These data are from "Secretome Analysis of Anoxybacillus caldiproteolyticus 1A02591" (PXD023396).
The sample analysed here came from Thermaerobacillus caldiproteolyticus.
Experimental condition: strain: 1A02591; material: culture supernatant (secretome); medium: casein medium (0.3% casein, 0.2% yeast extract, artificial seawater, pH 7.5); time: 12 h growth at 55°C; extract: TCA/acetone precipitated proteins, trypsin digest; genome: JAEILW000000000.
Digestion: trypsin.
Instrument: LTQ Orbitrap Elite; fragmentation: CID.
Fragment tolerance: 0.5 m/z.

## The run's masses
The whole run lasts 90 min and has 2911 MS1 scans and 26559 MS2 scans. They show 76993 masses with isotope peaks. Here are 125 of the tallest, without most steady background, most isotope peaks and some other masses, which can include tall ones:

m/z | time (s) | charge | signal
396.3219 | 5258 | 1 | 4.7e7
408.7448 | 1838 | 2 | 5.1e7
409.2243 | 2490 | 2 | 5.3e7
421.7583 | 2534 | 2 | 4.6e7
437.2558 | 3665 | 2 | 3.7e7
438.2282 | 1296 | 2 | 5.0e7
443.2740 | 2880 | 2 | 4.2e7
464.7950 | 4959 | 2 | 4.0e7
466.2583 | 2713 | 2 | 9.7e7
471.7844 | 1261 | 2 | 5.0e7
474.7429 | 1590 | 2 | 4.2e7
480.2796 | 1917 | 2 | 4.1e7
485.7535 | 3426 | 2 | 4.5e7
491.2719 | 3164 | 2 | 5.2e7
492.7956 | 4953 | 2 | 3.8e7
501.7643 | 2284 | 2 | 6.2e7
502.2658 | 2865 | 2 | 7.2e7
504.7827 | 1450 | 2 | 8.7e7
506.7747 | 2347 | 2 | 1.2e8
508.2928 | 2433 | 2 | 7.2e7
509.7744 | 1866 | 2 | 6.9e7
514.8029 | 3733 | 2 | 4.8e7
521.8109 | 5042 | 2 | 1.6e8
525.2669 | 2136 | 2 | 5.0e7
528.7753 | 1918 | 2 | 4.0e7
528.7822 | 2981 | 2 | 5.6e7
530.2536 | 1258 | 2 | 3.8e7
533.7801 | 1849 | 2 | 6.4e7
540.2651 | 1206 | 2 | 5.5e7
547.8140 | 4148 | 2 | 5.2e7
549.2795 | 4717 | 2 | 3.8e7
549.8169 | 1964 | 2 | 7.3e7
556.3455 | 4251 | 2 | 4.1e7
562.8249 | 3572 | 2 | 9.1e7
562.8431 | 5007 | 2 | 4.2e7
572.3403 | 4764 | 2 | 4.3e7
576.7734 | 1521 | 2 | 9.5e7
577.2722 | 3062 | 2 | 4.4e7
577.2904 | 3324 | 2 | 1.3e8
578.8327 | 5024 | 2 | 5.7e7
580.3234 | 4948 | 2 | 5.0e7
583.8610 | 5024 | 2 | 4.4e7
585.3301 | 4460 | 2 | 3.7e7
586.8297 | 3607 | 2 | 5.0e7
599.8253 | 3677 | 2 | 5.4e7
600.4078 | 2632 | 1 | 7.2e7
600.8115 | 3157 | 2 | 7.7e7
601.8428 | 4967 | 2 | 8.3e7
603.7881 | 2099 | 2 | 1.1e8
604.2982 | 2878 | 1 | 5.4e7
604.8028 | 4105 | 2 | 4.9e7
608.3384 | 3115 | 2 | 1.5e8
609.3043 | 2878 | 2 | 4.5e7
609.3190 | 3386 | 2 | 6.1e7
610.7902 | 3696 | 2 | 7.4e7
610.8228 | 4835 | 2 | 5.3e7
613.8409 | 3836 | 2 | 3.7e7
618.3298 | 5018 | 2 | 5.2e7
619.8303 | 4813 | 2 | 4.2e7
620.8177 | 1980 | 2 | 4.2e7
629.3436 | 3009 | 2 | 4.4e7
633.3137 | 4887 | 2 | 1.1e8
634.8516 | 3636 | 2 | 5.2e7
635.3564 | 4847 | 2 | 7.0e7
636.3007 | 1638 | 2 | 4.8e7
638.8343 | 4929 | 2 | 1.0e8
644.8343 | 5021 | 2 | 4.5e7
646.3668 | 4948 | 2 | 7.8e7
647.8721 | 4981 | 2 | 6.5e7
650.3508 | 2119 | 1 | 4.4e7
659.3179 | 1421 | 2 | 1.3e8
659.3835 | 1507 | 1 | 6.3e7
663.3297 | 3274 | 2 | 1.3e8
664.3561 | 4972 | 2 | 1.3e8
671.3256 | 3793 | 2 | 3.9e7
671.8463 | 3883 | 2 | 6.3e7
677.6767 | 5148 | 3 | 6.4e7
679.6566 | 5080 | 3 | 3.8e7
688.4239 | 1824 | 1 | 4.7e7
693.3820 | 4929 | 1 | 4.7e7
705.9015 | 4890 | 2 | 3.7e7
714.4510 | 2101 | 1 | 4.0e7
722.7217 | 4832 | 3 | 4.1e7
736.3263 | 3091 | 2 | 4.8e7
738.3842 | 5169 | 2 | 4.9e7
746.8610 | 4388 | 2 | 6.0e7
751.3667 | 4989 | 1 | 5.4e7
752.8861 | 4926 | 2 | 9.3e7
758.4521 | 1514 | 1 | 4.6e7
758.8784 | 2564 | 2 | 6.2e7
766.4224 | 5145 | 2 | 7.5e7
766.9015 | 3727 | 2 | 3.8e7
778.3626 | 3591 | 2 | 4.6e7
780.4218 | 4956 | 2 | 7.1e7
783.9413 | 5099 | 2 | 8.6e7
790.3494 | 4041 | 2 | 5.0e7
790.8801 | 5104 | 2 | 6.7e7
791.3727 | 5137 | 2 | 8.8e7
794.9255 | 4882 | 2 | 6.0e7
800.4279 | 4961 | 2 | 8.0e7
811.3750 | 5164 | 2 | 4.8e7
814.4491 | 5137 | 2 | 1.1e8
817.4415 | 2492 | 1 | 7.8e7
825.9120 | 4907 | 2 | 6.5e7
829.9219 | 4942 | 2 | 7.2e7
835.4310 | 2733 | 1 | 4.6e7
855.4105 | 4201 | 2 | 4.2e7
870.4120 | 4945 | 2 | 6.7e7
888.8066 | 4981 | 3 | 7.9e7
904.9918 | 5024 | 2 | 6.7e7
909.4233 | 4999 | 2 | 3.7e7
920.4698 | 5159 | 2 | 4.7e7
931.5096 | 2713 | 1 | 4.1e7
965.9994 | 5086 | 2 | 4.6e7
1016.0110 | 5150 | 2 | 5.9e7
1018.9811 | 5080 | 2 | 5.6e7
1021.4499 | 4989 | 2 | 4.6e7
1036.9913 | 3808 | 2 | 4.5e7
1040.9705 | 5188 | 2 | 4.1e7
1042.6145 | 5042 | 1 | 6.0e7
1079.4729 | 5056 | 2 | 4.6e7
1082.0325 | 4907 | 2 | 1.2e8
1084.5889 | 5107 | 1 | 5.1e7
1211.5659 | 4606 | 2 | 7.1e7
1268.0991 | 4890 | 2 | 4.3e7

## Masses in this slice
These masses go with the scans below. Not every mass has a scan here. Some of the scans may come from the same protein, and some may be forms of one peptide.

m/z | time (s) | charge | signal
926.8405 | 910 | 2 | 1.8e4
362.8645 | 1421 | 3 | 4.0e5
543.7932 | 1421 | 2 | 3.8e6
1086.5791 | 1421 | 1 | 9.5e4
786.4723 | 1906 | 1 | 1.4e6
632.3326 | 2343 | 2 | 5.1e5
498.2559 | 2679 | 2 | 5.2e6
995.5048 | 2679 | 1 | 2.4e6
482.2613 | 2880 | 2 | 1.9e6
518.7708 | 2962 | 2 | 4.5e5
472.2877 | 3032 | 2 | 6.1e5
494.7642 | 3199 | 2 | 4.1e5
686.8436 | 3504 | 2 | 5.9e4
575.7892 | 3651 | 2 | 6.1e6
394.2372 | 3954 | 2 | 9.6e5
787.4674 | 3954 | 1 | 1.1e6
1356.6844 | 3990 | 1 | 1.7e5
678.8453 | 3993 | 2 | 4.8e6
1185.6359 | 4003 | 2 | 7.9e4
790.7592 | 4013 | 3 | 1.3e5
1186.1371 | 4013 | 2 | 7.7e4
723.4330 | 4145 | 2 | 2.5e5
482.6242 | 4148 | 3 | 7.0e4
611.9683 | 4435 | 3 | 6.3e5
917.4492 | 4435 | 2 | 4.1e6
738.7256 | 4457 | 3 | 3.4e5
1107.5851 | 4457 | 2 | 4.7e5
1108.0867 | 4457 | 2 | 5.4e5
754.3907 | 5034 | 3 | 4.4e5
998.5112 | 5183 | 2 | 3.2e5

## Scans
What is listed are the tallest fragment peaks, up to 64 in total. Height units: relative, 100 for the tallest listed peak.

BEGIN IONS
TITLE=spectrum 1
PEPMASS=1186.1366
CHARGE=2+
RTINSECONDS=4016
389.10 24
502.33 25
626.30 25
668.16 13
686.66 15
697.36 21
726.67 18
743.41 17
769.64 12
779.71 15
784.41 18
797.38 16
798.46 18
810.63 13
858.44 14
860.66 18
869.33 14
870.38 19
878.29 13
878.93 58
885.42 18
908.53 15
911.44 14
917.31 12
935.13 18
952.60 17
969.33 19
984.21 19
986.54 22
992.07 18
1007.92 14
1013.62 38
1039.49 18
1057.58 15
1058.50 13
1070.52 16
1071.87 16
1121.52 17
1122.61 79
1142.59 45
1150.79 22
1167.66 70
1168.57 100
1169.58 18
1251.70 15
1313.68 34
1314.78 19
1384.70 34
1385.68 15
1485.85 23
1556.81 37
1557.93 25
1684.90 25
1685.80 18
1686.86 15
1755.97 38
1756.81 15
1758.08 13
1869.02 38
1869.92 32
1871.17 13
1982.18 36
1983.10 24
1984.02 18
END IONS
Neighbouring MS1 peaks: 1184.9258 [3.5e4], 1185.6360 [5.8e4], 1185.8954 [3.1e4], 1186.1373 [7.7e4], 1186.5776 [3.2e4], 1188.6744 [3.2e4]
Plausible peptides:
1. RLVQEASTQGNEATAQALIIEK isolated at M+1 (0.99)
Source protein: Acetylornithine deacetylase (HNR31_002249, A0A7V9Z7J8, Thermaerobacillus caldiproteolyticus)
Annotation: 502.33 = y4; 686.66 = y6; 986.54 = y9; 1057.58 = y10; 1485.85 = y14; 626.30 = b5; 697.36 = b6; 784.41 = b7; 1013.62 = b9; 1070.52 = b10; 1313.68 = b12; 1384.70 = b13; 1556.81 = b15; 1684.90 = b16; 1755.97 = b17; 1869.02 = b18; 935.13 = b18++; 1982.18 = b19; 1167.66 = b11-NH3; 743.41 = y14++ or b14++; 885.42 = b8 or y8; 1058.50 = y10 iso1; 1314.78 = b12 iso1; 1385.68 = b13 iso1; 1557.93 = b15 iso1; 1685.80 = b16 iso1; 1756.81 = b17 iso1; 1869.92 = b18 iso1; 1983.10 = b19 iso1

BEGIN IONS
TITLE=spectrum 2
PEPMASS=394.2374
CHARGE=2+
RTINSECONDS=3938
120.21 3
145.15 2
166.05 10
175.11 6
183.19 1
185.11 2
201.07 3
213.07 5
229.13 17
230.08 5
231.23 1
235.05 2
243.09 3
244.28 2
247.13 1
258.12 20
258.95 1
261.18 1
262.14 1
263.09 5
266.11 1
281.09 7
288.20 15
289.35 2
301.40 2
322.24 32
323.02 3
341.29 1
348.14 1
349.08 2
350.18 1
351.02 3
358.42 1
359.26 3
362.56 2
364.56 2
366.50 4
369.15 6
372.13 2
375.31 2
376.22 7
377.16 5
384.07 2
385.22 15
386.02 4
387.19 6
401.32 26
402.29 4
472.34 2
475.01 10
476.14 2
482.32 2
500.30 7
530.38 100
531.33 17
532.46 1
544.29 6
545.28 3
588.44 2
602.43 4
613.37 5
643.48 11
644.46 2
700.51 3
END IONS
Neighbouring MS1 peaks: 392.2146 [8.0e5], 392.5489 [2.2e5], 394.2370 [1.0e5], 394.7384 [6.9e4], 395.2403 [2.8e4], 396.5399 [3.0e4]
Plausible peptides:
1. SGIELLR (0.99)
Source protein: Acetylornithine deacetylase (HNR31_002249, A0A7V9Z7J8, Thermaerobacillus caldiproteolyticus)
Annotation: 175.11 = y1; 288.20 = y2; 401.32 = y3; 530.38 = y4; 643.48 = y5; 322.24 = y5++; 700.51 = y6; 145.15 = b2; 258.12 = b3; 387.19 = b4; 500.30 = b5; 613.37 = b6; 369.15 = b4-H2O; 482.32 = b5-H2O; 359.26 = a4; 385.22 = parent-H2O++; 402.29 = y3 iso1; 531.33 = y4 iso1; 644.46 = y5 iso1

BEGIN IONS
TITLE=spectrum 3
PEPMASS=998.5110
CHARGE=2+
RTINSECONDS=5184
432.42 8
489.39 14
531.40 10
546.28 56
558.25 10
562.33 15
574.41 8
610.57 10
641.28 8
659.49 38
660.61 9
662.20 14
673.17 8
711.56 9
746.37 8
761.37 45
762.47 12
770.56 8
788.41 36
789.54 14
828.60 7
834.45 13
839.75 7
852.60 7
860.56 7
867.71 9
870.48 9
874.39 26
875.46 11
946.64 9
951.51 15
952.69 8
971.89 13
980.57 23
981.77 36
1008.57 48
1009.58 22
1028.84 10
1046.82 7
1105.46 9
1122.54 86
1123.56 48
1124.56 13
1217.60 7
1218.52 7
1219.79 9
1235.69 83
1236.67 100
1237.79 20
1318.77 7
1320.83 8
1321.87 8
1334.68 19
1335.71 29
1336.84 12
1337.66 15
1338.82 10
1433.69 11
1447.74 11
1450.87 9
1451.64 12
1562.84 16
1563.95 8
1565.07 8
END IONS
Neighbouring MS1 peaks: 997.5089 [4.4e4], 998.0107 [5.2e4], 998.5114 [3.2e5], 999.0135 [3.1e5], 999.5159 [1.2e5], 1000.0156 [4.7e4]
Plausible peptides:
1. AQAYDLVLNGYELGGGSLR (0.99)
Source protein: Aspartate--tRNA(Asp/Asn) ligase (aspS, A0A7V9Z3Y5, Thermaerobacillus caldiproteolyticus)
Annotation: 489.39 = y5; 546.28 = y6; 659.49 = y7; 788.41 = y8; 951.51 = y9; 1008.57 = y10; 1122.54 = y11; 1235.69 = y12; 1334.68 = y13; 1447.74 = y14; 1562.84 = y15; 662.20 = b6; 761.37 = b7; 874.39 = b8; 1337.66 = b12; 1450.87 = b13; 641.28 = y7-H2O; 770.56 = y8-H2O; 1217.60 = y12-H2O; 1433.69 = b13-NH3; 660.61 = y7 iso1; 762.47 = b7 iso1; 789.54 = y8 iso1; 875.46 = b8 iso1; 952.69 = y9 iso1; 1009.58 = y10 iso1; 1123.56 = y11 iso1; 1338.82 = b12 iso1; 1563.95 = y15 iso1

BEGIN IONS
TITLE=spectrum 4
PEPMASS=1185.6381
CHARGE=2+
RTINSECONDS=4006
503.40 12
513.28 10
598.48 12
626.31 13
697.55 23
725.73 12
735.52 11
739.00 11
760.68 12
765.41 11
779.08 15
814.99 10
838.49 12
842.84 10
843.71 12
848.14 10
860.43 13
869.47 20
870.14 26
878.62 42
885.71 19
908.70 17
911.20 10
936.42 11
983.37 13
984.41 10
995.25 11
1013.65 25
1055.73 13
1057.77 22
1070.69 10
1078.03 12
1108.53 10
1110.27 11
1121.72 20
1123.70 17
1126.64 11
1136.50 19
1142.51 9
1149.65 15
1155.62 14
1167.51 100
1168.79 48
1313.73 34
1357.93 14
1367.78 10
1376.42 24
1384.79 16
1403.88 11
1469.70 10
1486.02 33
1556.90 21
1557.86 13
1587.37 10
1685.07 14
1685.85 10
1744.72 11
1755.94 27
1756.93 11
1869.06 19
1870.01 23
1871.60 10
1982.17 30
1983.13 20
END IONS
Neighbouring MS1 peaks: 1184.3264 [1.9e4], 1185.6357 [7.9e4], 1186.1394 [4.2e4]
Plausible peptides:
1. RLVQEASTQGNEATAQALIIEK (0.99)
Source protein: Acetylornithine deacetylase (HNR31_002249, A0A7V9Z7J8, Thermaerobacillus caldiproteolyticus)
Annotation: 885.71 = y8; 1057.77 = y10; 1357.93 = y13; 1486.02 = y14; 697.55 = b6; 1013.65 = b9; 1070.69 = b10; 1313.73 = b12; 1384.79 = b13; 1556.90 = b15; 779.08 = b15++; 1685.07 = b16; 1755.94 = b17; 878.62 = b17++; 1869.06 = b18; 1982.17 = b19; 1168.79 = y11-H2O; 1367.78 = b13-NH3; 598.48 = a5 or y5-NH3; 1557.86 = b15 iso1; 1756.93 = b17 iso1; 1870.01 = b18 iso1; 1983.13 = b19 iso1

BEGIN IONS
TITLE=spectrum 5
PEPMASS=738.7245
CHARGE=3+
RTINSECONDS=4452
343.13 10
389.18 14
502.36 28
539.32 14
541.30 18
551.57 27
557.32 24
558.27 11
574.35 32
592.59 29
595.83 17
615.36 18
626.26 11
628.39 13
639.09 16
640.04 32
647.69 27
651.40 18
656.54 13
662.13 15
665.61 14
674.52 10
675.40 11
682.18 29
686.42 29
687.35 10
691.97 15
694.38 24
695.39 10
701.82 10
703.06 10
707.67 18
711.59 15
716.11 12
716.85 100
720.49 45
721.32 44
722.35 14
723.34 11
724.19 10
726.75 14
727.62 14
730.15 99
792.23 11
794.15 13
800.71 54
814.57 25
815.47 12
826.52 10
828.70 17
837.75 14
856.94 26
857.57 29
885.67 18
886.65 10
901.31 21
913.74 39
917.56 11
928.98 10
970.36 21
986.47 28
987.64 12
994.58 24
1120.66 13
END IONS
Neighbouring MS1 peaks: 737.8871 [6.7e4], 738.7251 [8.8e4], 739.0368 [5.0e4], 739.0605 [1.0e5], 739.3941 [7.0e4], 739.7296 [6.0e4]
Relative to scan 4, the neutral mass is about 156.11 Da lighter. Shared peaks include that scan's y8. Moved by the same mass, divided by the ion's charge: scan 4's b6 to 541.30 (b5 here), b17++ to 800.71 (b16++ here).
Plausible peptides:
1. LVQEASTQGNEATAQALIIEK (0.99)
Source protein: Acetylornithine deacetylase (HNR31_002249, A0A7V9Z7J8, Thermaerobacillus caldiproteolyticus)
Annotation: 389.18 = y3; 502.36 = y4; 615.36 = y5; 686.42 = y6; 814.57 = y7; 885.67 = y8; 986.47 = y9; 794.15 = y15++; 837.75 = y16++; 541.30 = b5; 628.39 = b6; 665.61 = b13++; 800.71 = b16++; 856.94 = b17++; 913.74 = b18++; 687.35 = y6 iso1; 815.47 = y7 iso1; 886.65 = y8 iso1; 987.64 = y9 iso1

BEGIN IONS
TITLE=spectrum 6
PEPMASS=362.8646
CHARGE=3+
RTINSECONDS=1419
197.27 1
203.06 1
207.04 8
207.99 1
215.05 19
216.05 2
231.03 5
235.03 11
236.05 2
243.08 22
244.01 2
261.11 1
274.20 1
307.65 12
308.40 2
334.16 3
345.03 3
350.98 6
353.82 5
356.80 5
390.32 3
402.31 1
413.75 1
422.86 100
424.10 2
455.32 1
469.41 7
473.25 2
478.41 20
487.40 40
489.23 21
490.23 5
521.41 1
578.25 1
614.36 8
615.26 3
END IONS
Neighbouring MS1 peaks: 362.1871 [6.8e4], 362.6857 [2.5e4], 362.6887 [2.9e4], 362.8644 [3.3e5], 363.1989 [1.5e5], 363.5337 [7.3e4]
Plausible peptides:
1. LETEPDKVR (0.95)
Source protein: Aspartate--tRNA(Asp/Asn) ligase (aspS, A0A7V9Z3Y5, Thermaerobacillus caldiproteolyticus)
Annotation: 614.36 = y5; 307.65 = y5++; 422.86 = y7++; 487.40 = y8++; 243.08 = b2; 478.41 = y8-H2O++; 334.16 = b6-H2O++; 215.05 = a2; 615.26 = y5 iso1

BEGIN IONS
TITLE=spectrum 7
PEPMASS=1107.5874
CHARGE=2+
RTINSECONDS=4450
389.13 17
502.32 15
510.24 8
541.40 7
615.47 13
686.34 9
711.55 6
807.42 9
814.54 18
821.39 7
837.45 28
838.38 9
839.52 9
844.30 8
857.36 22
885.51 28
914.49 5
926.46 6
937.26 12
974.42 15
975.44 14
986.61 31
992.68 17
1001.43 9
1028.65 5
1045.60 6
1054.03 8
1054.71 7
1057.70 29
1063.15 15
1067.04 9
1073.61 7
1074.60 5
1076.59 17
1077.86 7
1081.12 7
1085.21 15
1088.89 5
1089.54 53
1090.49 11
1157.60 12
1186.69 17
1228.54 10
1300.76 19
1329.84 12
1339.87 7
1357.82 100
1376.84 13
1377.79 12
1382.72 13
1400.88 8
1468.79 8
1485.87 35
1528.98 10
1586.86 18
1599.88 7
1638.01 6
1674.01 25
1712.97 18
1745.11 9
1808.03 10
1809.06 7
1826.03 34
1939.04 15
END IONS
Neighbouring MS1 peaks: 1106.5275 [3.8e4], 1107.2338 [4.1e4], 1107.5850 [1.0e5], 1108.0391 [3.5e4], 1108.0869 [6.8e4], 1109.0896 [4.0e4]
The same neutral mass as scan 5, at another charge and at about the same time. Shared peaks include that scan's y3, y4, y5, y6, y7, y8, y9 and y16++.
Plausible peptides:
1. LVQEASTQGNEATAQALIIEK (0.99)
Source protein: Acetylornithine deacetylase (HNR31_002249, A0A7V9Z7J8, Thermaerobacillus caldiproteolyticus)
Annotation: 389.13 = y3; 502.32 = y4; 615.47 = y5; 686.34 = y6; 814.54 = y7; 885.51 = y8; 986.61 = y9; 1057.70 = y10; 1186.69 = y11; 1300.76 = y12; 1357.82 = y13; 1485.87 = y14; 1586.86 = y15; 1674.01 = y16; 837.45 = y16++; 1745.11 = y17; 1001.43 = y19++; 541.40 = b5; 857.36 = b8; 914.49 = b9; 1028.65 = b10; 1157.60 = b11; 1228.54 = b12; 1400.88 = b14; 1599.88 = b16; 1712.97 = b17; 1826.03 = b18; 1939.04 = b19; 1339.87 = y13-H2O; 1468.79 = y14-NH3; 992.68 = y19-H2O++; 711.55 = b7-H2O; 839.52 = b8-H2O; 1382.72 = b14-H2O; 1808.03 = b18-H2O

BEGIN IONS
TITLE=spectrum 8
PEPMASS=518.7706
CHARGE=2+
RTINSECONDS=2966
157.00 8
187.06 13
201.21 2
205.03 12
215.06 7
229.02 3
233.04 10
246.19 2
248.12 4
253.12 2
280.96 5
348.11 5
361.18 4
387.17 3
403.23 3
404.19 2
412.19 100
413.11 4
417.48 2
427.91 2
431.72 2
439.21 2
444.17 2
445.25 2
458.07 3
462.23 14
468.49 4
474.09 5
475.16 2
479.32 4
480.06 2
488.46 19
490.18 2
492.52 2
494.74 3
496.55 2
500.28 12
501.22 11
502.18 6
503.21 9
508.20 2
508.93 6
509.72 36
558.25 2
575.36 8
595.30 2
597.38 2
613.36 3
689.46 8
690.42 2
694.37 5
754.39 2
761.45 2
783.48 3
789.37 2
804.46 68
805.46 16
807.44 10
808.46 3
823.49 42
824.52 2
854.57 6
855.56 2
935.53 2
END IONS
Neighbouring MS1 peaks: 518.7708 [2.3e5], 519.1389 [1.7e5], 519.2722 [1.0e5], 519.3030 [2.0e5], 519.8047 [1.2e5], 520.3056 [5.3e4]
Plausible peptides:
1. TMDNITITK (0.99)
Source protein: ACT domain-containing protein (HNR31_003379, A0A7W0BZA6, Thermaerobacillus caldiproteolyticus)
Annotation: 248.12 = y2; 361.18 = y3; 689.46 = y6; 804.46 = y7; 935.53 = y8; 233.04 = b2; 348.11 = b3; 789.37 = b7; 215.06 = b2-H2O; 444.17 = b4-H2O; 205.03 = a2; 462.23 = y4 or b4; 509.72 = parent-H2O++; 690.42 = y6 iso1; 805.46 = y7 iso1

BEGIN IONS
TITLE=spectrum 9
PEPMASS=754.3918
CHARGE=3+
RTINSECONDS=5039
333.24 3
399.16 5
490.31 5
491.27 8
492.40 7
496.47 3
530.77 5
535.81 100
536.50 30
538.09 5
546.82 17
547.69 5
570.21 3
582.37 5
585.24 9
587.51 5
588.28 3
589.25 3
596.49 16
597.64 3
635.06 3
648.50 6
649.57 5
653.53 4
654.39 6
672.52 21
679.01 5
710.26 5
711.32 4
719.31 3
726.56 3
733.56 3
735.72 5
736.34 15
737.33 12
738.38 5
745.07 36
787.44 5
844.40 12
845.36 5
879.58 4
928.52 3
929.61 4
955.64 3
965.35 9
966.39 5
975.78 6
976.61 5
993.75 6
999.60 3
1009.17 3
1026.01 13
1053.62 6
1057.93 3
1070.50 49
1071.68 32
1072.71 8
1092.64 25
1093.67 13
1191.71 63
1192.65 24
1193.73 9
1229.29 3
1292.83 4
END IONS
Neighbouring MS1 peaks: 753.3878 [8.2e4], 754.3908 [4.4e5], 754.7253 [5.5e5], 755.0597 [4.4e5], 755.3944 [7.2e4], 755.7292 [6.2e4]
Plausible peptides:
1. SLILNSHIDVVPEGDPNQWK (0.90)
Source protein: Acetylornithine deacetylase (HNR31_002249, A0A7V9Z7J8, Thermaerobacillus caldiproteolyticus)
Annotation: 333.24 = y2; 672.52 = y5; 787.44 = y6; 844.40 = y7; 1070.50 = y9; 535.81 = y9++; 585.24 = y10++; 635.06 = y11++; 1092.64 = b10; 546.82 = b10++; 1191.71 = b11; 596.49 = b11++; 654.39 = y5-H2O; 965.35 = b18++ or y17-H2O++; 845.36 = y7 iso1; 1071.68 = y9 iso1; 1093.67 = b10 iso1; 1192.65 = b11 iso1

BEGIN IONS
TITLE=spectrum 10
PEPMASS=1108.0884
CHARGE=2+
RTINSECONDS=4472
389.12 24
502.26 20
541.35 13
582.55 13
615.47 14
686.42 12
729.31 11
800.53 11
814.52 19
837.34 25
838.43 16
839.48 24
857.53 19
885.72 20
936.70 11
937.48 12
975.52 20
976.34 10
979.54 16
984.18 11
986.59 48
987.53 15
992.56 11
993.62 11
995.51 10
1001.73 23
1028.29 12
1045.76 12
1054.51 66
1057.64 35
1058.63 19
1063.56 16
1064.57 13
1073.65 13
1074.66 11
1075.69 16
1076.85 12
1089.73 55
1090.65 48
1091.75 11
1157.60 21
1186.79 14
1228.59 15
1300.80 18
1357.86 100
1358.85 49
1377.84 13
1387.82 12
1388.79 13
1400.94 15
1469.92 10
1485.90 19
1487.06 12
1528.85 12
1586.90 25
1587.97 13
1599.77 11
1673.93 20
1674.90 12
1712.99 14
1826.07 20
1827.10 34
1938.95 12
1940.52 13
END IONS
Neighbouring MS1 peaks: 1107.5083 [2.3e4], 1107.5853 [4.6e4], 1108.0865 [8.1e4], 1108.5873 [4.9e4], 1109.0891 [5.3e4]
Plausible peptides:
1. LVQEASTQGNEATAQALIIEK isolated at M+1 (0.99)
Source protein: Acetylornithine deacetylase (HNR31_002249, A0A7V9Z7J8, Thermaerobacillus caldiproteolyticus)
Annotation: 502.26 = y4; 615.47 = y5; 686.42 = y6; 814.52 = y7; 885.72 = y8; 986.59 = y9; 1057.64 = y10; 1186.79 = y11; 1300.80 = y12; 1357.86 = y13; 1485.90 = y14; 1586.90 = y15; 1673.93 = y16; 937.48 = y18++; 1001.73 = y19++; 541.35 = b5; 729.31 = b7; 857.53 = b8; 1157.60 = b11; 1228.59 = b12; 1528.85 = b15; 1599.77 = b16; 1712.99 = b17; 1826.07 = b18; 1938.95 = b19; 839.48 = b8-H2O; 987.53 = y9 iso1; 1058.63 = y10 iso1; 1358.85 = y13 iso1; 1487.06 = y14 iso1; 1587.97 = y15 iso1; 1674.90 = y16 iso1

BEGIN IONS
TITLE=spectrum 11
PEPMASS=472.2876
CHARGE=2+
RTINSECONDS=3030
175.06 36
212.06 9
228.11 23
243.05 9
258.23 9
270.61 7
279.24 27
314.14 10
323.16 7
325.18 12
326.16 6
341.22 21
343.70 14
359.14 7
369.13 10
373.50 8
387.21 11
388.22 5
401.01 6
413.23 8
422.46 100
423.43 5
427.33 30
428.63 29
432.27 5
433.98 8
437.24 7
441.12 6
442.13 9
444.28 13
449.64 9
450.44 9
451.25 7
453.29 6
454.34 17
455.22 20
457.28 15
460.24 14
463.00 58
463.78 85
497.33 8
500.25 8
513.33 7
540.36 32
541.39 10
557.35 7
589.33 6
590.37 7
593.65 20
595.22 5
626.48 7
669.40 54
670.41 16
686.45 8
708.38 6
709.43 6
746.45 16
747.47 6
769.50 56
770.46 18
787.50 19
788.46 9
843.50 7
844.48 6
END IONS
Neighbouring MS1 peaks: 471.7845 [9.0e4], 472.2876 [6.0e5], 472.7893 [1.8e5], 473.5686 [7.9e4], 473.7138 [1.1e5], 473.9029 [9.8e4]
Relative to scan 2, this peptide measures about 156.10 Da heavier. The peaks in common include scan 2's b3, b4, b5 and y1. Shifted by that mass: scan 2's b6 to 769.50 (b7 here), y2 to 444.28 (y3 here), y3 to 557.35 (y4 here), y4 to 686.45 (y5 here).
Plausible peptides:
1. SGIELLRR (0.75)
Source protein: Acetylornithine deacetylase (HNR31_002249, A0A7V9Z7J8, Thermaerobacillus caldiproteolyticus), if the peptide is right
Annotation: 175.06 = y1; 444.28 = y3; 557.35 = y4; 279.24 = y4++; 686.45 = y5; 343.70 = y5++; 258.23 = b3; 387.21 = b4; 500.25 = b5; 769.50 = b7; 314.14 = y2-NH3; 427.33 = y3-NH3; 540.36 = y4-NH3; 369.13 = b4-H2O; 595.22 = b6-H2O; 463.00 = parent-H2O++; 541.39 = y4-NH3 iso1; 770.46 = b7 iso1

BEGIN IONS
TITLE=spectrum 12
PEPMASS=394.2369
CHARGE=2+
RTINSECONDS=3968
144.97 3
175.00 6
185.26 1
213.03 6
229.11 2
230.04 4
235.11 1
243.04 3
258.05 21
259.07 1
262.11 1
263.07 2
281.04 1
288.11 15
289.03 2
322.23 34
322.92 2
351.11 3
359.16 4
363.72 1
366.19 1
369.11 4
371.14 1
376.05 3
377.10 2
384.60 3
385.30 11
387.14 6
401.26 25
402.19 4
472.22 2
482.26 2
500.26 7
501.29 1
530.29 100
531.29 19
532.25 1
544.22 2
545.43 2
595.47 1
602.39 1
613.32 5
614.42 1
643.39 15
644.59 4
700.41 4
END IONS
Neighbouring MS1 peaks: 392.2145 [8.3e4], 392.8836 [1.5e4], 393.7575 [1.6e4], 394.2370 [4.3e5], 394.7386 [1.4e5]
Same precursor as scan 2 and at about the same time. Recurring here: scan 2's b6, y1, y2, y3, y4, y5, y5++ and y6.
Plausible peptides:
1. SGIELLR (0.99)
Source protein: Acetylornithine deacetylase (HNR31_002249, A0A7V9Z7J8, Thermaerobacillus caldiproteolyticus)
Annotation: 175.00 = y1; 288.11 = y2; 401.26 = y3; 530.29 = y4; 643.39 = y5; 322.23 = y5++; 700.41 = y6; 144.97 = b2; 258.05 = b3; 387.14 = b4; 500.26 = b5; 613.32 = b6; 369.11 = b4-H2O; 482.26 = b5-H2O; 230.04 = a3; 359.16 = a4; 472.22 = a5; 385.30 = parent-H2O++; 402.19 = y3 iso1; 501.29 = b5 iso1; 531.29 = y4 iso1; 614.42 = b6 iso1; 644.59 = y5 iso1

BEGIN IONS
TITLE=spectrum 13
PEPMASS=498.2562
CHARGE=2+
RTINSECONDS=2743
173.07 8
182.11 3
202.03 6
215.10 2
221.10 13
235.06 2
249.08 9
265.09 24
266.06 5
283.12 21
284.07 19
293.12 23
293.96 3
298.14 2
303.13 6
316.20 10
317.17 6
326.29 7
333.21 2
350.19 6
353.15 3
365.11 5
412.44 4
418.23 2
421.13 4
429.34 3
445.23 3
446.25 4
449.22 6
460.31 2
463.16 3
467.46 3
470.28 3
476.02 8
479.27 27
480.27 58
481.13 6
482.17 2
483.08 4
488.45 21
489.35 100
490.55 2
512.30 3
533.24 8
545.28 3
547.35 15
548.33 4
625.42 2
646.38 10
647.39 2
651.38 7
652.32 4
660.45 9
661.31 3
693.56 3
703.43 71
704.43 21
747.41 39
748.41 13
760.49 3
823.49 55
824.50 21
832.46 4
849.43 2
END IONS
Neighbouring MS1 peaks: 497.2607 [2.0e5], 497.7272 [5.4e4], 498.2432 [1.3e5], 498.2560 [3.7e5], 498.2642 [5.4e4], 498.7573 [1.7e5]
Plausible peptides:
1. YEGVSALEK (0.99)
Source protein: Acetylornithine deacetylase (HNR31_002249, A0A7V9Z7J8, Thermaerobacillus caldiproteolyticus)
Annotation: 460.31 = y4; 547.35 = y5; 646.38 = y6; 703.43 = y7; 832.46 = y8; 293.12 = b2; 350.19 = b3; 449.22 = b4; 849.43 = b8; 265.09 = a2; 489.35 = parent-H2O++; 548.33 = y5 iso1; 647.39 = y6 iso1; 704.43 = y7 iso1

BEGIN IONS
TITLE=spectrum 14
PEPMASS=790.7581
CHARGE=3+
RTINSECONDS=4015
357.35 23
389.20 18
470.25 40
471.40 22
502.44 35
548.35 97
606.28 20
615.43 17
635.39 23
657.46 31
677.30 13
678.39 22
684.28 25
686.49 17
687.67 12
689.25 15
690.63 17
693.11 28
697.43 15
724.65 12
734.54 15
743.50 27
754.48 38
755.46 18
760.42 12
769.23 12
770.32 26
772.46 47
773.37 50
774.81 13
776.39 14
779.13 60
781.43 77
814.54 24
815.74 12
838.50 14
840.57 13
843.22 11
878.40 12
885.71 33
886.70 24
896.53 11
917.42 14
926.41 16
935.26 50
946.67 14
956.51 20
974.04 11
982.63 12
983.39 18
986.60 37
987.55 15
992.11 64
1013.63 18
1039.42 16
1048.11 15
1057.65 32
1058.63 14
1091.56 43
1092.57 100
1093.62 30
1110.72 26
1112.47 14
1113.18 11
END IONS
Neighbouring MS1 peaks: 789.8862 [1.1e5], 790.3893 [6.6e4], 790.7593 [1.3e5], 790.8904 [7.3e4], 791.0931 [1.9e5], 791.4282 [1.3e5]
Same neutral mass as scan 4, in a different charge state and at about the same time. The peaks in common include that scan's b6, b9, b15++, b17++, y8 and y10.
Plausible peptides:
1. RLVQEASTQGNEATAQALIIEK (0.99)
Source protein: Acetylornithine deacetylase (HNR31_002249, A0A7V9Z7J8, Thermaerobacillus caldiproteolyticus)
Annotation: 389.20 = y3; 502.44 = y4; 615.43 = y5; 686.49 = y6; 814.54 = y7; 885.71 = y8; 986.60 = y9; 1057.65 = y10; 697.43 = b6; 1013.63 = b9; 657.46 = b12++; 693.11 = b13++; 779.13 = b15++; 843.22 = b16++; 878.40 = b17++; 935.26 = b18++; 1048.11 = b20++; 734.54 = b14-H2O++ or y14-H2O++; 743.50 = y14++ or b14++; 886.70 = y8 iso1; 987.55 = y9 iso1; 1058.63 = y10 iso1

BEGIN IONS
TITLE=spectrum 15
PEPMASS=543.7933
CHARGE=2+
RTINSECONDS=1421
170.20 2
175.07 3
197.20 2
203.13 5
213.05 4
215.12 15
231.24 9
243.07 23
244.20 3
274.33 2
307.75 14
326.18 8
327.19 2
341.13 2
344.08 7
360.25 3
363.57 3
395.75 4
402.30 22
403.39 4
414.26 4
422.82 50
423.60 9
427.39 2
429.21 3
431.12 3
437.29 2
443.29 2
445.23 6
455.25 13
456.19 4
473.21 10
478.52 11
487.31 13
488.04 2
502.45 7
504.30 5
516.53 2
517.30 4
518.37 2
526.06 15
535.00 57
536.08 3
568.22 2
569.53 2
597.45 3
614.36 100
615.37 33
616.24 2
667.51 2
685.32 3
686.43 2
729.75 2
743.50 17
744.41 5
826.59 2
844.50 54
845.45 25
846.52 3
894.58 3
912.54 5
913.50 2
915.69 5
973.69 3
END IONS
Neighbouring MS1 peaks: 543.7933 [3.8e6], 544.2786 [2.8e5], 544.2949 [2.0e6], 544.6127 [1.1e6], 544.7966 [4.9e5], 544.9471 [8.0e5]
The same neutral mass as scan 6, in a different charge state and at about the same time. Recurring here: that scan's b2, y5, y5++, y7++ and y8++.
Plausible peptides:
1. LETEPDKVR (0.99)
Source protein: Aspartate--tRNA(Asp/Asn) ligase (aspS, A0A7V9Z3Y5, Thermaerobacillus caldiproteolyticus)
Annotation: 175.07 = y1; 274.33 = y2; 402.30 = y3; 517.30 = y4; 614.36 = y5; 307.75 = y5++; 743.50 = y6; 844.50 = y7; 422.82 = y7++; 487.31 = y8++; 243.07 = b2; 344.08 = b3; 473.21 = b4; 685.32 = b6; 912.54 = b8; 478.52 = y8-H2O++; 326.18 = b3-H2O; 455.25 = b4-H2O; 894.58 = b8-H2O; 215.12 = a2; 445.23 = a4; 535.00 = parent-H2O++; 403.39 = y3 iso1; 456.19 = b4-H2O iso1; 615.37 = y5 iso1; 744.41 = y6 iso1; 845.45 = y7 iso1; 913.50 = b8 iso1

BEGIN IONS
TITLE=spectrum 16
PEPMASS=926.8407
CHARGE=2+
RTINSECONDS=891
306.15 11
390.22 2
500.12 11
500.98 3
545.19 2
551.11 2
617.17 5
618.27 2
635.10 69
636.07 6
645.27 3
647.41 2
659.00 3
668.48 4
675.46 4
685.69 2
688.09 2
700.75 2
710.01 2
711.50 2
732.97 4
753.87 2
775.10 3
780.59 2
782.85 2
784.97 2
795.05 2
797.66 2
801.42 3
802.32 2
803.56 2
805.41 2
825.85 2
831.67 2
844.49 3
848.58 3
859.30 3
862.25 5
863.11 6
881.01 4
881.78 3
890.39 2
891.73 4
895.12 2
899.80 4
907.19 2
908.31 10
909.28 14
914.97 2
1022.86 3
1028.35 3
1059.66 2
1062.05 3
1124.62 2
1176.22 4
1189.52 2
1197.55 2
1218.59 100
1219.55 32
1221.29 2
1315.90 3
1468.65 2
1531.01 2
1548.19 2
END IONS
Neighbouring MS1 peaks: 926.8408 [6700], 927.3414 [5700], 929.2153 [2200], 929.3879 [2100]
Plausible peptides: no peptide assigned

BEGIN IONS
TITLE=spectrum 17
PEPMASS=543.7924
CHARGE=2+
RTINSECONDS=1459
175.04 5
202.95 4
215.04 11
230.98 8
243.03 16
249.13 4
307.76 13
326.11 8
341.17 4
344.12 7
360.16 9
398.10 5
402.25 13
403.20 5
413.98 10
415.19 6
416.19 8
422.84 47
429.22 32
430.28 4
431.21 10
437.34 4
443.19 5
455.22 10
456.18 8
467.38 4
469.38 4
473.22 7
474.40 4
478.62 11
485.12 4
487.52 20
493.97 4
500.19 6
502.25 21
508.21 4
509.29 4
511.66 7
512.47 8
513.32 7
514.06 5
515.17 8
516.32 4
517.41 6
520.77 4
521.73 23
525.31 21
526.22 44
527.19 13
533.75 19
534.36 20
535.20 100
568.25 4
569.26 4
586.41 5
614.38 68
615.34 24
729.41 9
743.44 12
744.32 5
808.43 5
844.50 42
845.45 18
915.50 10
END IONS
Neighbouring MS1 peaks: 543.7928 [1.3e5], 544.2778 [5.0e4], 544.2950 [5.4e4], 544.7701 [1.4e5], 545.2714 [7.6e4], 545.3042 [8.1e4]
Same neutral mass as scan 6, in a different charge state. Shared peaks include scan 6's b2, y5, y5++, y7++ and y8++.
Plausible peptides:
1. LETEPDKVR (0.99)
Source protein: Aspartate--tRNA(Asp/Asn) ligase (aspS, A0A7V9Z3Y5, Thermaerobacillus caldiproteolyticus)
Annotation: 175.04 = y1; 402.25 = y3; 517.41 = y4; 614.38 = y5; 307.76 = y5++; 743.44 = y6; 844.50 = y7; 422.84 = y7++; 487.52 = y8++; 243.03 = b2; 344.12 = b3; 473.22 = b4; 326.11 = b3-H2O; 455.22 = b4-H2O; 215.04 = a2; 535.20 = parent-H2O++; 403.20 = y3 iso1; 615.34 = y5 iso1; 744.32 = y6 iso1; 845.45 = y7 iso1

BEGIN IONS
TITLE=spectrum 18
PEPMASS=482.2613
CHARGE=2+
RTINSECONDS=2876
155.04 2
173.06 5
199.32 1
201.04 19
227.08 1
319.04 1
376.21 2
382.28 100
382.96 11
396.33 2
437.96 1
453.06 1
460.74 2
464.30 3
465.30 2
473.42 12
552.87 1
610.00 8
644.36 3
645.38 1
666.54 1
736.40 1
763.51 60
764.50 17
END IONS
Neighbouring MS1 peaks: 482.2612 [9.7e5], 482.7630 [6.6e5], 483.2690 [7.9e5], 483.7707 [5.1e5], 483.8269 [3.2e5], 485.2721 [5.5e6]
Plausible peptides:
1. AEPYSGIVK (0.60)
Source protein: Acetylornithine deacetylase (HNR31_002249, A0A7V9Z7J8, Thermaerobacillus caldiproteolyticus), if the peptide is right
Annotation: 763.51 = y7; 382.28 = y7++; 201.04 = b2; 173.06 = a2; 473.42 = parent-H2O++; 764.50 = y7 iso1

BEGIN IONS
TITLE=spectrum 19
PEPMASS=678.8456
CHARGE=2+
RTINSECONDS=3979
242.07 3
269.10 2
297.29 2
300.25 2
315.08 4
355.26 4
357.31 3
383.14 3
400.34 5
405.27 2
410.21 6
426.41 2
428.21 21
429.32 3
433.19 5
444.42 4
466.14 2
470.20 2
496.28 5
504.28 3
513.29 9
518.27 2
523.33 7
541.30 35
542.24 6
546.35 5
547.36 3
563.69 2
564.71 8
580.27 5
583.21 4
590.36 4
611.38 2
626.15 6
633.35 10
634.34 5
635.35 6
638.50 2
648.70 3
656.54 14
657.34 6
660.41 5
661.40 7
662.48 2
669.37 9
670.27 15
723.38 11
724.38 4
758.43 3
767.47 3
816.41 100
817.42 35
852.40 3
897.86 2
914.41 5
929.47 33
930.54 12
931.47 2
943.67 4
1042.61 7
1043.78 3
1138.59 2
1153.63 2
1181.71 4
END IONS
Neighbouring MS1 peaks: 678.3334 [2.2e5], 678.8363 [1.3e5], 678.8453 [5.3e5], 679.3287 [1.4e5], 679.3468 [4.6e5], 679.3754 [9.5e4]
Plausible peptides:
1. ADGAIIPEPTNMK (0.90)
Source protein: Acetylornithine deacetylase (HNR31_002249, A0A7V9Z7J8, Thermaerobacillus caldiproteolyticus)
Annotation: 590.36 = y5; 816.41 = y7; 929.47 = y8; 1042.61 = y9; 315.08 = b4; 428.21 = b5; 541.30 = b6; 638.50 = b7; 767.47 = b8; 1153.63 = y11-NH3; 410.21 = b5-H2O; 523.33 = b6-H2O; 429.32 = b5 iso1; 542.24 = b6 iso1; 817.42 = y7 iso1; 930.54 = y8 iso1; 1043.78 = y9 iso1

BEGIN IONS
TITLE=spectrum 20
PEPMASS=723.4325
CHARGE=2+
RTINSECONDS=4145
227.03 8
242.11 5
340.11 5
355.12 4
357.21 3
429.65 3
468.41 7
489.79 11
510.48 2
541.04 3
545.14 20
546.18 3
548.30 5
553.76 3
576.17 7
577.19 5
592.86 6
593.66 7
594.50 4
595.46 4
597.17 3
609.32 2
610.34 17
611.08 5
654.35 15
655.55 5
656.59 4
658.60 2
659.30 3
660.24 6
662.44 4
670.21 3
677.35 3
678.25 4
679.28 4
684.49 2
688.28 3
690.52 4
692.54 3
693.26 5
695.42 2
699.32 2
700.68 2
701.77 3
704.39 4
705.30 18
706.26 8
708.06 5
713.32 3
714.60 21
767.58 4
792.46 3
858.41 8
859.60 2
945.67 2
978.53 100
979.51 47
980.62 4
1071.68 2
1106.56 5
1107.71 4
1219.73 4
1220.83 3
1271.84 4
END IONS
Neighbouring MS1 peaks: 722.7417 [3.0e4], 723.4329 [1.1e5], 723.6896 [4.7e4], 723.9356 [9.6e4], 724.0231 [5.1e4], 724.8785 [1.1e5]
Plausible peptides:
1. LILQPNIGSHVVR (0.99)
Source protein: tRNA (Adenine22-N1)-methyltransferase (HNR31_000262, A0A7V9Z3Z3, Thermaerobacillus caldiproteolyticus)
Annotation: 510.48 = y4; 597.17 = y5; 654.35 = y6; 978.53 = y9; 489.79 = y9++; 1106.56 = y10; 1219.73 = y11; 610.34 = y11++; 227.03 = b2; 340.11 = b3; 468.41 = b4; 679.28 = b6; 792.46 = b7; 1271.84 = b12; 355.12 = y3-H2O; 548.30 = b5-NH3; 662.44 = b6-NH3; 545.14 = y10-H2O++ or y10-NH3++; 714.60 = parent-H2O++; 655.55 = y6 iso1; 979.51 = y9 iso1; 1107.71 = y10 iso1; 1220.83 = y11 iso1

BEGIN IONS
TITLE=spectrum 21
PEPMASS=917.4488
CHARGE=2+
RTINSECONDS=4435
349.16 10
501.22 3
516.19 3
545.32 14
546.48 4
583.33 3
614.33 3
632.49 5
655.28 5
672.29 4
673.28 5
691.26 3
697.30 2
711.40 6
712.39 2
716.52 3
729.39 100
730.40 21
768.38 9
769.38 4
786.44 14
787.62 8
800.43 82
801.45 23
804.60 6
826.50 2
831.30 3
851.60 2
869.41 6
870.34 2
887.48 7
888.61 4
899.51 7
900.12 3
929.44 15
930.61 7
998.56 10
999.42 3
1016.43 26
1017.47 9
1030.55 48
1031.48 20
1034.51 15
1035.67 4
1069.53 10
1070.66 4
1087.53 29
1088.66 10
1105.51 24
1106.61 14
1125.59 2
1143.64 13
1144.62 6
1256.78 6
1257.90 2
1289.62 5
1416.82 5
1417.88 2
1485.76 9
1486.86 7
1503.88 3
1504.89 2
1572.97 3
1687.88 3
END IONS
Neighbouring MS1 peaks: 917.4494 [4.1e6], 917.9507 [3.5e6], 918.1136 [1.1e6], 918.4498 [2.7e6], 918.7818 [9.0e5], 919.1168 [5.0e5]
Plausible peptides:
1. TASASC(cam)LLTEAPSPVSDK (0.99)
Source protein: Aspartate--tRNA(Asp/Asn) ligase (aspS, A0A7V9Z3Y5, Thermaerobacillus caldiproteolyticus)
Annotation: 349.16 = y3; 545.32 = y5; 632.49 = y6; 729.39 = y7; 800.43 = y8; 929.44 = y9; 1030.55 = y10; 1143.64 = y11; 1256.78 = y12; 1416.82 = y13; 1503.88 = y14; 691.26 = b7; 1034.51 = b10; 1105.51 = b11; 1289.62 = b13; 1485.76 = b15; 1687.88 = b17; 614.33 = y6-H2O; 711.40 = y7-H2O; 1125.59 = y11-H2O; 673.28 = b7-H2O; 786.44 = b8-H2O; 887.48 = b9-H2O; 1016.43 = b10-H2O; 1087.53 = b11-H2O; 546.48 = y5 iso1; 730.40 = y7 iso1; 787.62 = b8-H2O iso1; 801.45 = y8 iso1; 888.61 = b9-H2O iso1; 930.61 = y9 iso1; 1017.47 = b10-H2O iso1; 1031.48 = y10 iso1; 1035.67 = b10 iso1; 1088.66 = b11-H2O iso1; 1106.61 = b11 iso1; 1144.62 = y11 iso1; 1257.90 = y12 iso1; 1417.88 = y13 iso1; 1486.86 = b15 iso1; 1504.89 = y14 iso1

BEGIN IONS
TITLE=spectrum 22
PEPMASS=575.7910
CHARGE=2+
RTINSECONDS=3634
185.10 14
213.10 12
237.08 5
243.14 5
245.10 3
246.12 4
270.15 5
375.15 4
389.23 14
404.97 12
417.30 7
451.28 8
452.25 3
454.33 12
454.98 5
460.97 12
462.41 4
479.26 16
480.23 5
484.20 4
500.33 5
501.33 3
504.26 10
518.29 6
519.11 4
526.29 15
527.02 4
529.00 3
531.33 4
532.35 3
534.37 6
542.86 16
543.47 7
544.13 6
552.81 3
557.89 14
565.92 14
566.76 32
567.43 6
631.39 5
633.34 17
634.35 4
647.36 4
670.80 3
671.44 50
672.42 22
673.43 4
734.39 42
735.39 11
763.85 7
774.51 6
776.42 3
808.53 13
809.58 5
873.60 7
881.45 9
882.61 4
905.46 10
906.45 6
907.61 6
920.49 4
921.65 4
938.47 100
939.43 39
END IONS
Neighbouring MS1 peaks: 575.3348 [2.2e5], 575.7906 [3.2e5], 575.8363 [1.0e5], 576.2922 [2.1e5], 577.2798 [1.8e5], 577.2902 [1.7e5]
Plausible peptides:
1. VLGFTEEEAR (0.99)
Source protein: Aspartate--tRNA(Asp/Asn) ligase (aspS, A0A7V9Z3Y5, Thermaerobacillus caldiproteolyticus)
Annotation: 246.12 = y2; 375.15 = y3; 504.26 = y4; 633.34 = y5; 734.39 = y6; 881.45 = y7; 938.47 = y8; 526.29 = y9++; 213.10 = b2; 270.15 = b3; 417.30 = b4; 518.29 = b5; 647.36 = b6; 776.42 = b7; 905.46 = b8; 920.49 = y8-H2O; 460.97 = y8-H2O++; 500.33 = b5-H2O; 185.10 = a2; 389.23 = a4; 566.76 = parent-H2O++; 634.35 = y5 iso1; 735.39 = y6 iso1; 882.61 = y7 iso1; 906.45 = b8 iso1; 939.43 = y8 iso1

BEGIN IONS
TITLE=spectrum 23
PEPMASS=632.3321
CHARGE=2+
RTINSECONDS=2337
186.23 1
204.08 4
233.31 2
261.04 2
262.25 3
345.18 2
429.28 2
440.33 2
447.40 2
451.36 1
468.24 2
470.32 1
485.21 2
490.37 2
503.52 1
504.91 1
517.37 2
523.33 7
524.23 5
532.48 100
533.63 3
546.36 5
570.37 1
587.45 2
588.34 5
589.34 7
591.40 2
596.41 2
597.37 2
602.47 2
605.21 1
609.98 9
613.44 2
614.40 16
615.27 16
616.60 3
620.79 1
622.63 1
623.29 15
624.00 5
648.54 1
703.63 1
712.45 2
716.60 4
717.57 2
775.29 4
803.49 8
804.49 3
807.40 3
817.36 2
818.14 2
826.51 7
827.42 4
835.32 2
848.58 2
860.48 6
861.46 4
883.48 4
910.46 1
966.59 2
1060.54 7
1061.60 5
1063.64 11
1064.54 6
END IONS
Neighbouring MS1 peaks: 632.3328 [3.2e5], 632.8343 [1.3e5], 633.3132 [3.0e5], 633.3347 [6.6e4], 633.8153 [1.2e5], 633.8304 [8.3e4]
Plausible peptides:
1. AEPYSGIVKDGK (0.99)
Source protein: Acetylornithine deacetylase (HNR31_002249, A0A7V9Z7J8, Thermaerobacillus caldiproteolyticus)
Annotation: 204.08 = y2; 546.36 = y5; 716.60 = y7; 803.49 = y8; 966.59 = y9; 1063.64 = y10; 532.48 = y10++; 1060.54 = b10; 523.33 = y10-H2O++; 623.29 = parent-H2O++; 717.57 = y7 iso1; 804.49 = y8 iso1; 1061.60 = b10 iso1; 1064.54 = y10 iso1

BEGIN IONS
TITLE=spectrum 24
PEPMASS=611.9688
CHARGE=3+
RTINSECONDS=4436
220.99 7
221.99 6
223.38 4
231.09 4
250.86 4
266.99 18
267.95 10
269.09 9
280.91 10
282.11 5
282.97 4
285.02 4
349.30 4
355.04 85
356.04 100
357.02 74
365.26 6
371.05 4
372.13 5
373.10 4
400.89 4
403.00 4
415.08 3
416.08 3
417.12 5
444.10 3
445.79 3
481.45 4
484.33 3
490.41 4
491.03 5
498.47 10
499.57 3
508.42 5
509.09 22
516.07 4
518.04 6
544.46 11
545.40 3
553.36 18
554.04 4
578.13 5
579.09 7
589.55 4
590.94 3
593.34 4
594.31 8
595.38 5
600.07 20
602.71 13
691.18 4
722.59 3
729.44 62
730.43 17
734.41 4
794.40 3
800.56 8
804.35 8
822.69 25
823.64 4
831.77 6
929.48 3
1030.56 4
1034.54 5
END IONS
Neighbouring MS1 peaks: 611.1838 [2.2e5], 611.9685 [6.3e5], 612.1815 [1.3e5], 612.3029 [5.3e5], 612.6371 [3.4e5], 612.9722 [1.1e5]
Same neutral mass as scan 21, at another charge and at about the same time. The peaks in common include scan 21's b10, y3, y7, y8, y9 and y10.
Plausible peptides:
1. TASASC(cam)LLTEAPSPVSDK (0.99)
Source protein: Aspartate--tRNA(Asp/Asn) ligase (aspS, A0A7V9Z3Y5, Thermaerobacillus caldiproteolyticus)
Annotation: 349.30 = y3; 729.44 = y7; 800.56 = y8; 929.48 = y9; 1030.56 = y10; 578.13 = b6; 804.35 = b8; 1034.54 = b10; 553.36 = b11++; 822.69 = y16-H2O++; 509.09 = b10-H2O++; 544.46 = b11-H2O++; 730.43 = y7 iso1

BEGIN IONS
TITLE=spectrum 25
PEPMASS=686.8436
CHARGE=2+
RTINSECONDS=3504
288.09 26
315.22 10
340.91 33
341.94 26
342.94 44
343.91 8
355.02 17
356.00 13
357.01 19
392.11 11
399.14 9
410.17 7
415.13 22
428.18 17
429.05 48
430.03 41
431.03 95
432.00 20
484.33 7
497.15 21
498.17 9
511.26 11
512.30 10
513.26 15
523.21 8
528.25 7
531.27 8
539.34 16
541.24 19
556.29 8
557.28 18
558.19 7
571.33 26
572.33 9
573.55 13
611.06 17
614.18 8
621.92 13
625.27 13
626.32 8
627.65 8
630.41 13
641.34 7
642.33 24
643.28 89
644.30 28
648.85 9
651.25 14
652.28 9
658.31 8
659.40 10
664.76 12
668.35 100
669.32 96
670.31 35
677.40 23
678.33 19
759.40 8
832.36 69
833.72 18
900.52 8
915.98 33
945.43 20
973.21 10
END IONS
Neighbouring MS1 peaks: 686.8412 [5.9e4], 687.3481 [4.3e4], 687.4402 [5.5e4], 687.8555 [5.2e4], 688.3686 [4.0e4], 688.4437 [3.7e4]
Plausible peptides:
1. ADGAIIPEPTNM(ox)K (0.50)
Source protein: Acetylornithine deacetylase (HNR31_002249, A0A7V9Z7J8, Thermaerobacillus caldiproteolyticus), if the peptide is right
Annotation: 832.36 = y7; 945.43 = y8; 651.25 = y12++; 315.22 = b4; 428.18 = b5; 541.24 = b6; 410.17 = b5-H2O; 523.21 = b6-H2O

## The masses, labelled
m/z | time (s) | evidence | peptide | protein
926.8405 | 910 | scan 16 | not assigned | -
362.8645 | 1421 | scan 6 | LETEPDKVR | aspS
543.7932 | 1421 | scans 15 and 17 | LETEPDKVR | aspS
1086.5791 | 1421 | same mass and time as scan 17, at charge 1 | LETEPDKVR | aspS
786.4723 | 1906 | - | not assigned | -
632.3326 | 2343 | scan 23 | AEPYSGIVKDGK | Acetylornithine deacetylase (A0A7V9Z7J8)
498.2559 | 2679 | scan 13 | YEGVSALEK | Acetylornithine deacetylase (A0A7V9Z7J8)
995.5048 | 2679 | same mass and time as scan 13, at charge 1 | YEGVSALEK | Acetylornithine deacetylase (A0A7V9Z7J8)
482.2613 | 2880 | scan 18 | AEPYSGIVK (uncertain) | Acetylornithine deacetylase (A0A7V9Z7J8), if the peptide is right
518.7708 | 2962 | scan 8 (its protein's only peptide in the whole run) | TMDNITITK | ACT domain-containing protein (A0A7W0BZA6) (rests on one peptide)
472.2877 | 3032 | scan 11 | SGIELLRR (uncertain) | Acetylornithine deacetylase (A0A7V9Z7J8), if the peptide is right
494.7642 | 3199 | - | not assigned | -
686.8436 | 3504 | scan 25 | ADGAIIPEPTNM(ox)K (only a guess) | Acetylornithine deacetylase (A0A7V9Z7J8), if the peptide is right
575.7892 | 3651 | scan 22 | VLGFTEEEAR | aspS
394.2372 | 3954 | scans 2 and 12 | SGIELLR | Acetylornithine deacetylase (A0A7V9Z7J8)
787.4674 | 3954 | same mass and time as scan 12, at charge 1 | SGIELLR | Acetylornithine deacetylase (A0A7V9Z7J8)
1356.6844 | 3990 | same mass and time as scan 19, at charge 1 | ADGAIIPEPTNMK | Acetylornithine deacetylase (A0A7V9Z7J8)
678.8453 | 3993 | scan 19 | ADGAIIPEPTNMK | Acetylornithine deacetylase (A0A7V9Z7J8)
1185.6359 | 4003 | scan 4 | RLVQEASTQGNEATAQALIIEK | Acetylornithine deacetylase (A0A7V9Z7J8)
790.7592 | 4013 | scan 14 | RLVQEASTQGNEATAQALIIEK | Acetylornithine deacetylase (A0A7V9Z7J8)
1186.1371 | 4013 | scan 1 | RLVQEASTQGNEATAQALIIEK isolated at M+1 | Acetylornithine deacetylase (A0A7V9Z7J8)
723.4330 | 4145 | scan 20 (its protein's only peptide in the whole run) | LILQPNIGSHVVR | tRNA (Adenine22-N1)-methyltransferase (A0A7V9Z3Z3) (rests on one peptide)
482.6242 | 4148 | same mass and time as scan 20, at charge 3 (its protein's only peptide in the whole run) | LILQPNIGSHVVR | tRNA (Adenine22-N1)-methyltransferase (A0A7V9Z3Z3) (rests on one peptide)
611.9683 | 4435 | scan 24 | TASASC(cam)LLTEAPSPVSDK | aspS
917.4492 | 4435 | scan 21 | TASASC(cam)LLTEAPSPVSDK | aspS
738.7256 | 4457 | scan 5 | LVQEASTQGNEATAQALIIEK | Acetylornithine deacetylase (A0A7V9Z7J8)
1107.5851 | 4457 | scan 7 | LVQEASTQGNEATAQALIIEK | Acetylornithine deacetylase (A0A7V9Z7J8)
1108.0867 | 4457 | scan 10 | LVQEASTQGNEATAQALIIEK isolated at M+1 | Acetylornithine deacetylase (A0A7V9Z7J8)
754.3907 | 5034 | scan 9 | SLILNSHIDVVPEGDPNQWK | Acetylornithine deacetylase (A0A7V9Z7J8)
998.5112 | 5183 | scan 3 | AQAYDLVLNGYELGGGSLR | aspS

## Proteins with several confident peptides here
- Scans 1, 2, 4, 5, 7, 9, 10, 12, 13, 14, 19 and 23: 7 peptides of Acetylornithine deacetylase (HNR31_002249, A0A7V9Z7J8, Thermaerobacillus caldiproteolyticus). These scans cover residues 18-46, 95-126, 185-197 and 223-231 of its 428 residues. Scans 11, 18 and 25 may belong here too.
- Scans 3, 6, 15, 17, 21, 22 and 24: 4 peptides of Aspartate--tRNA(Asp/Asn) ligase (aspS, A0A7V9Z3Y5, Thermaerobacillus caldiproteolyticus). These scans cover residues 464-491, 504-513 and 559-576 of its 591 residues.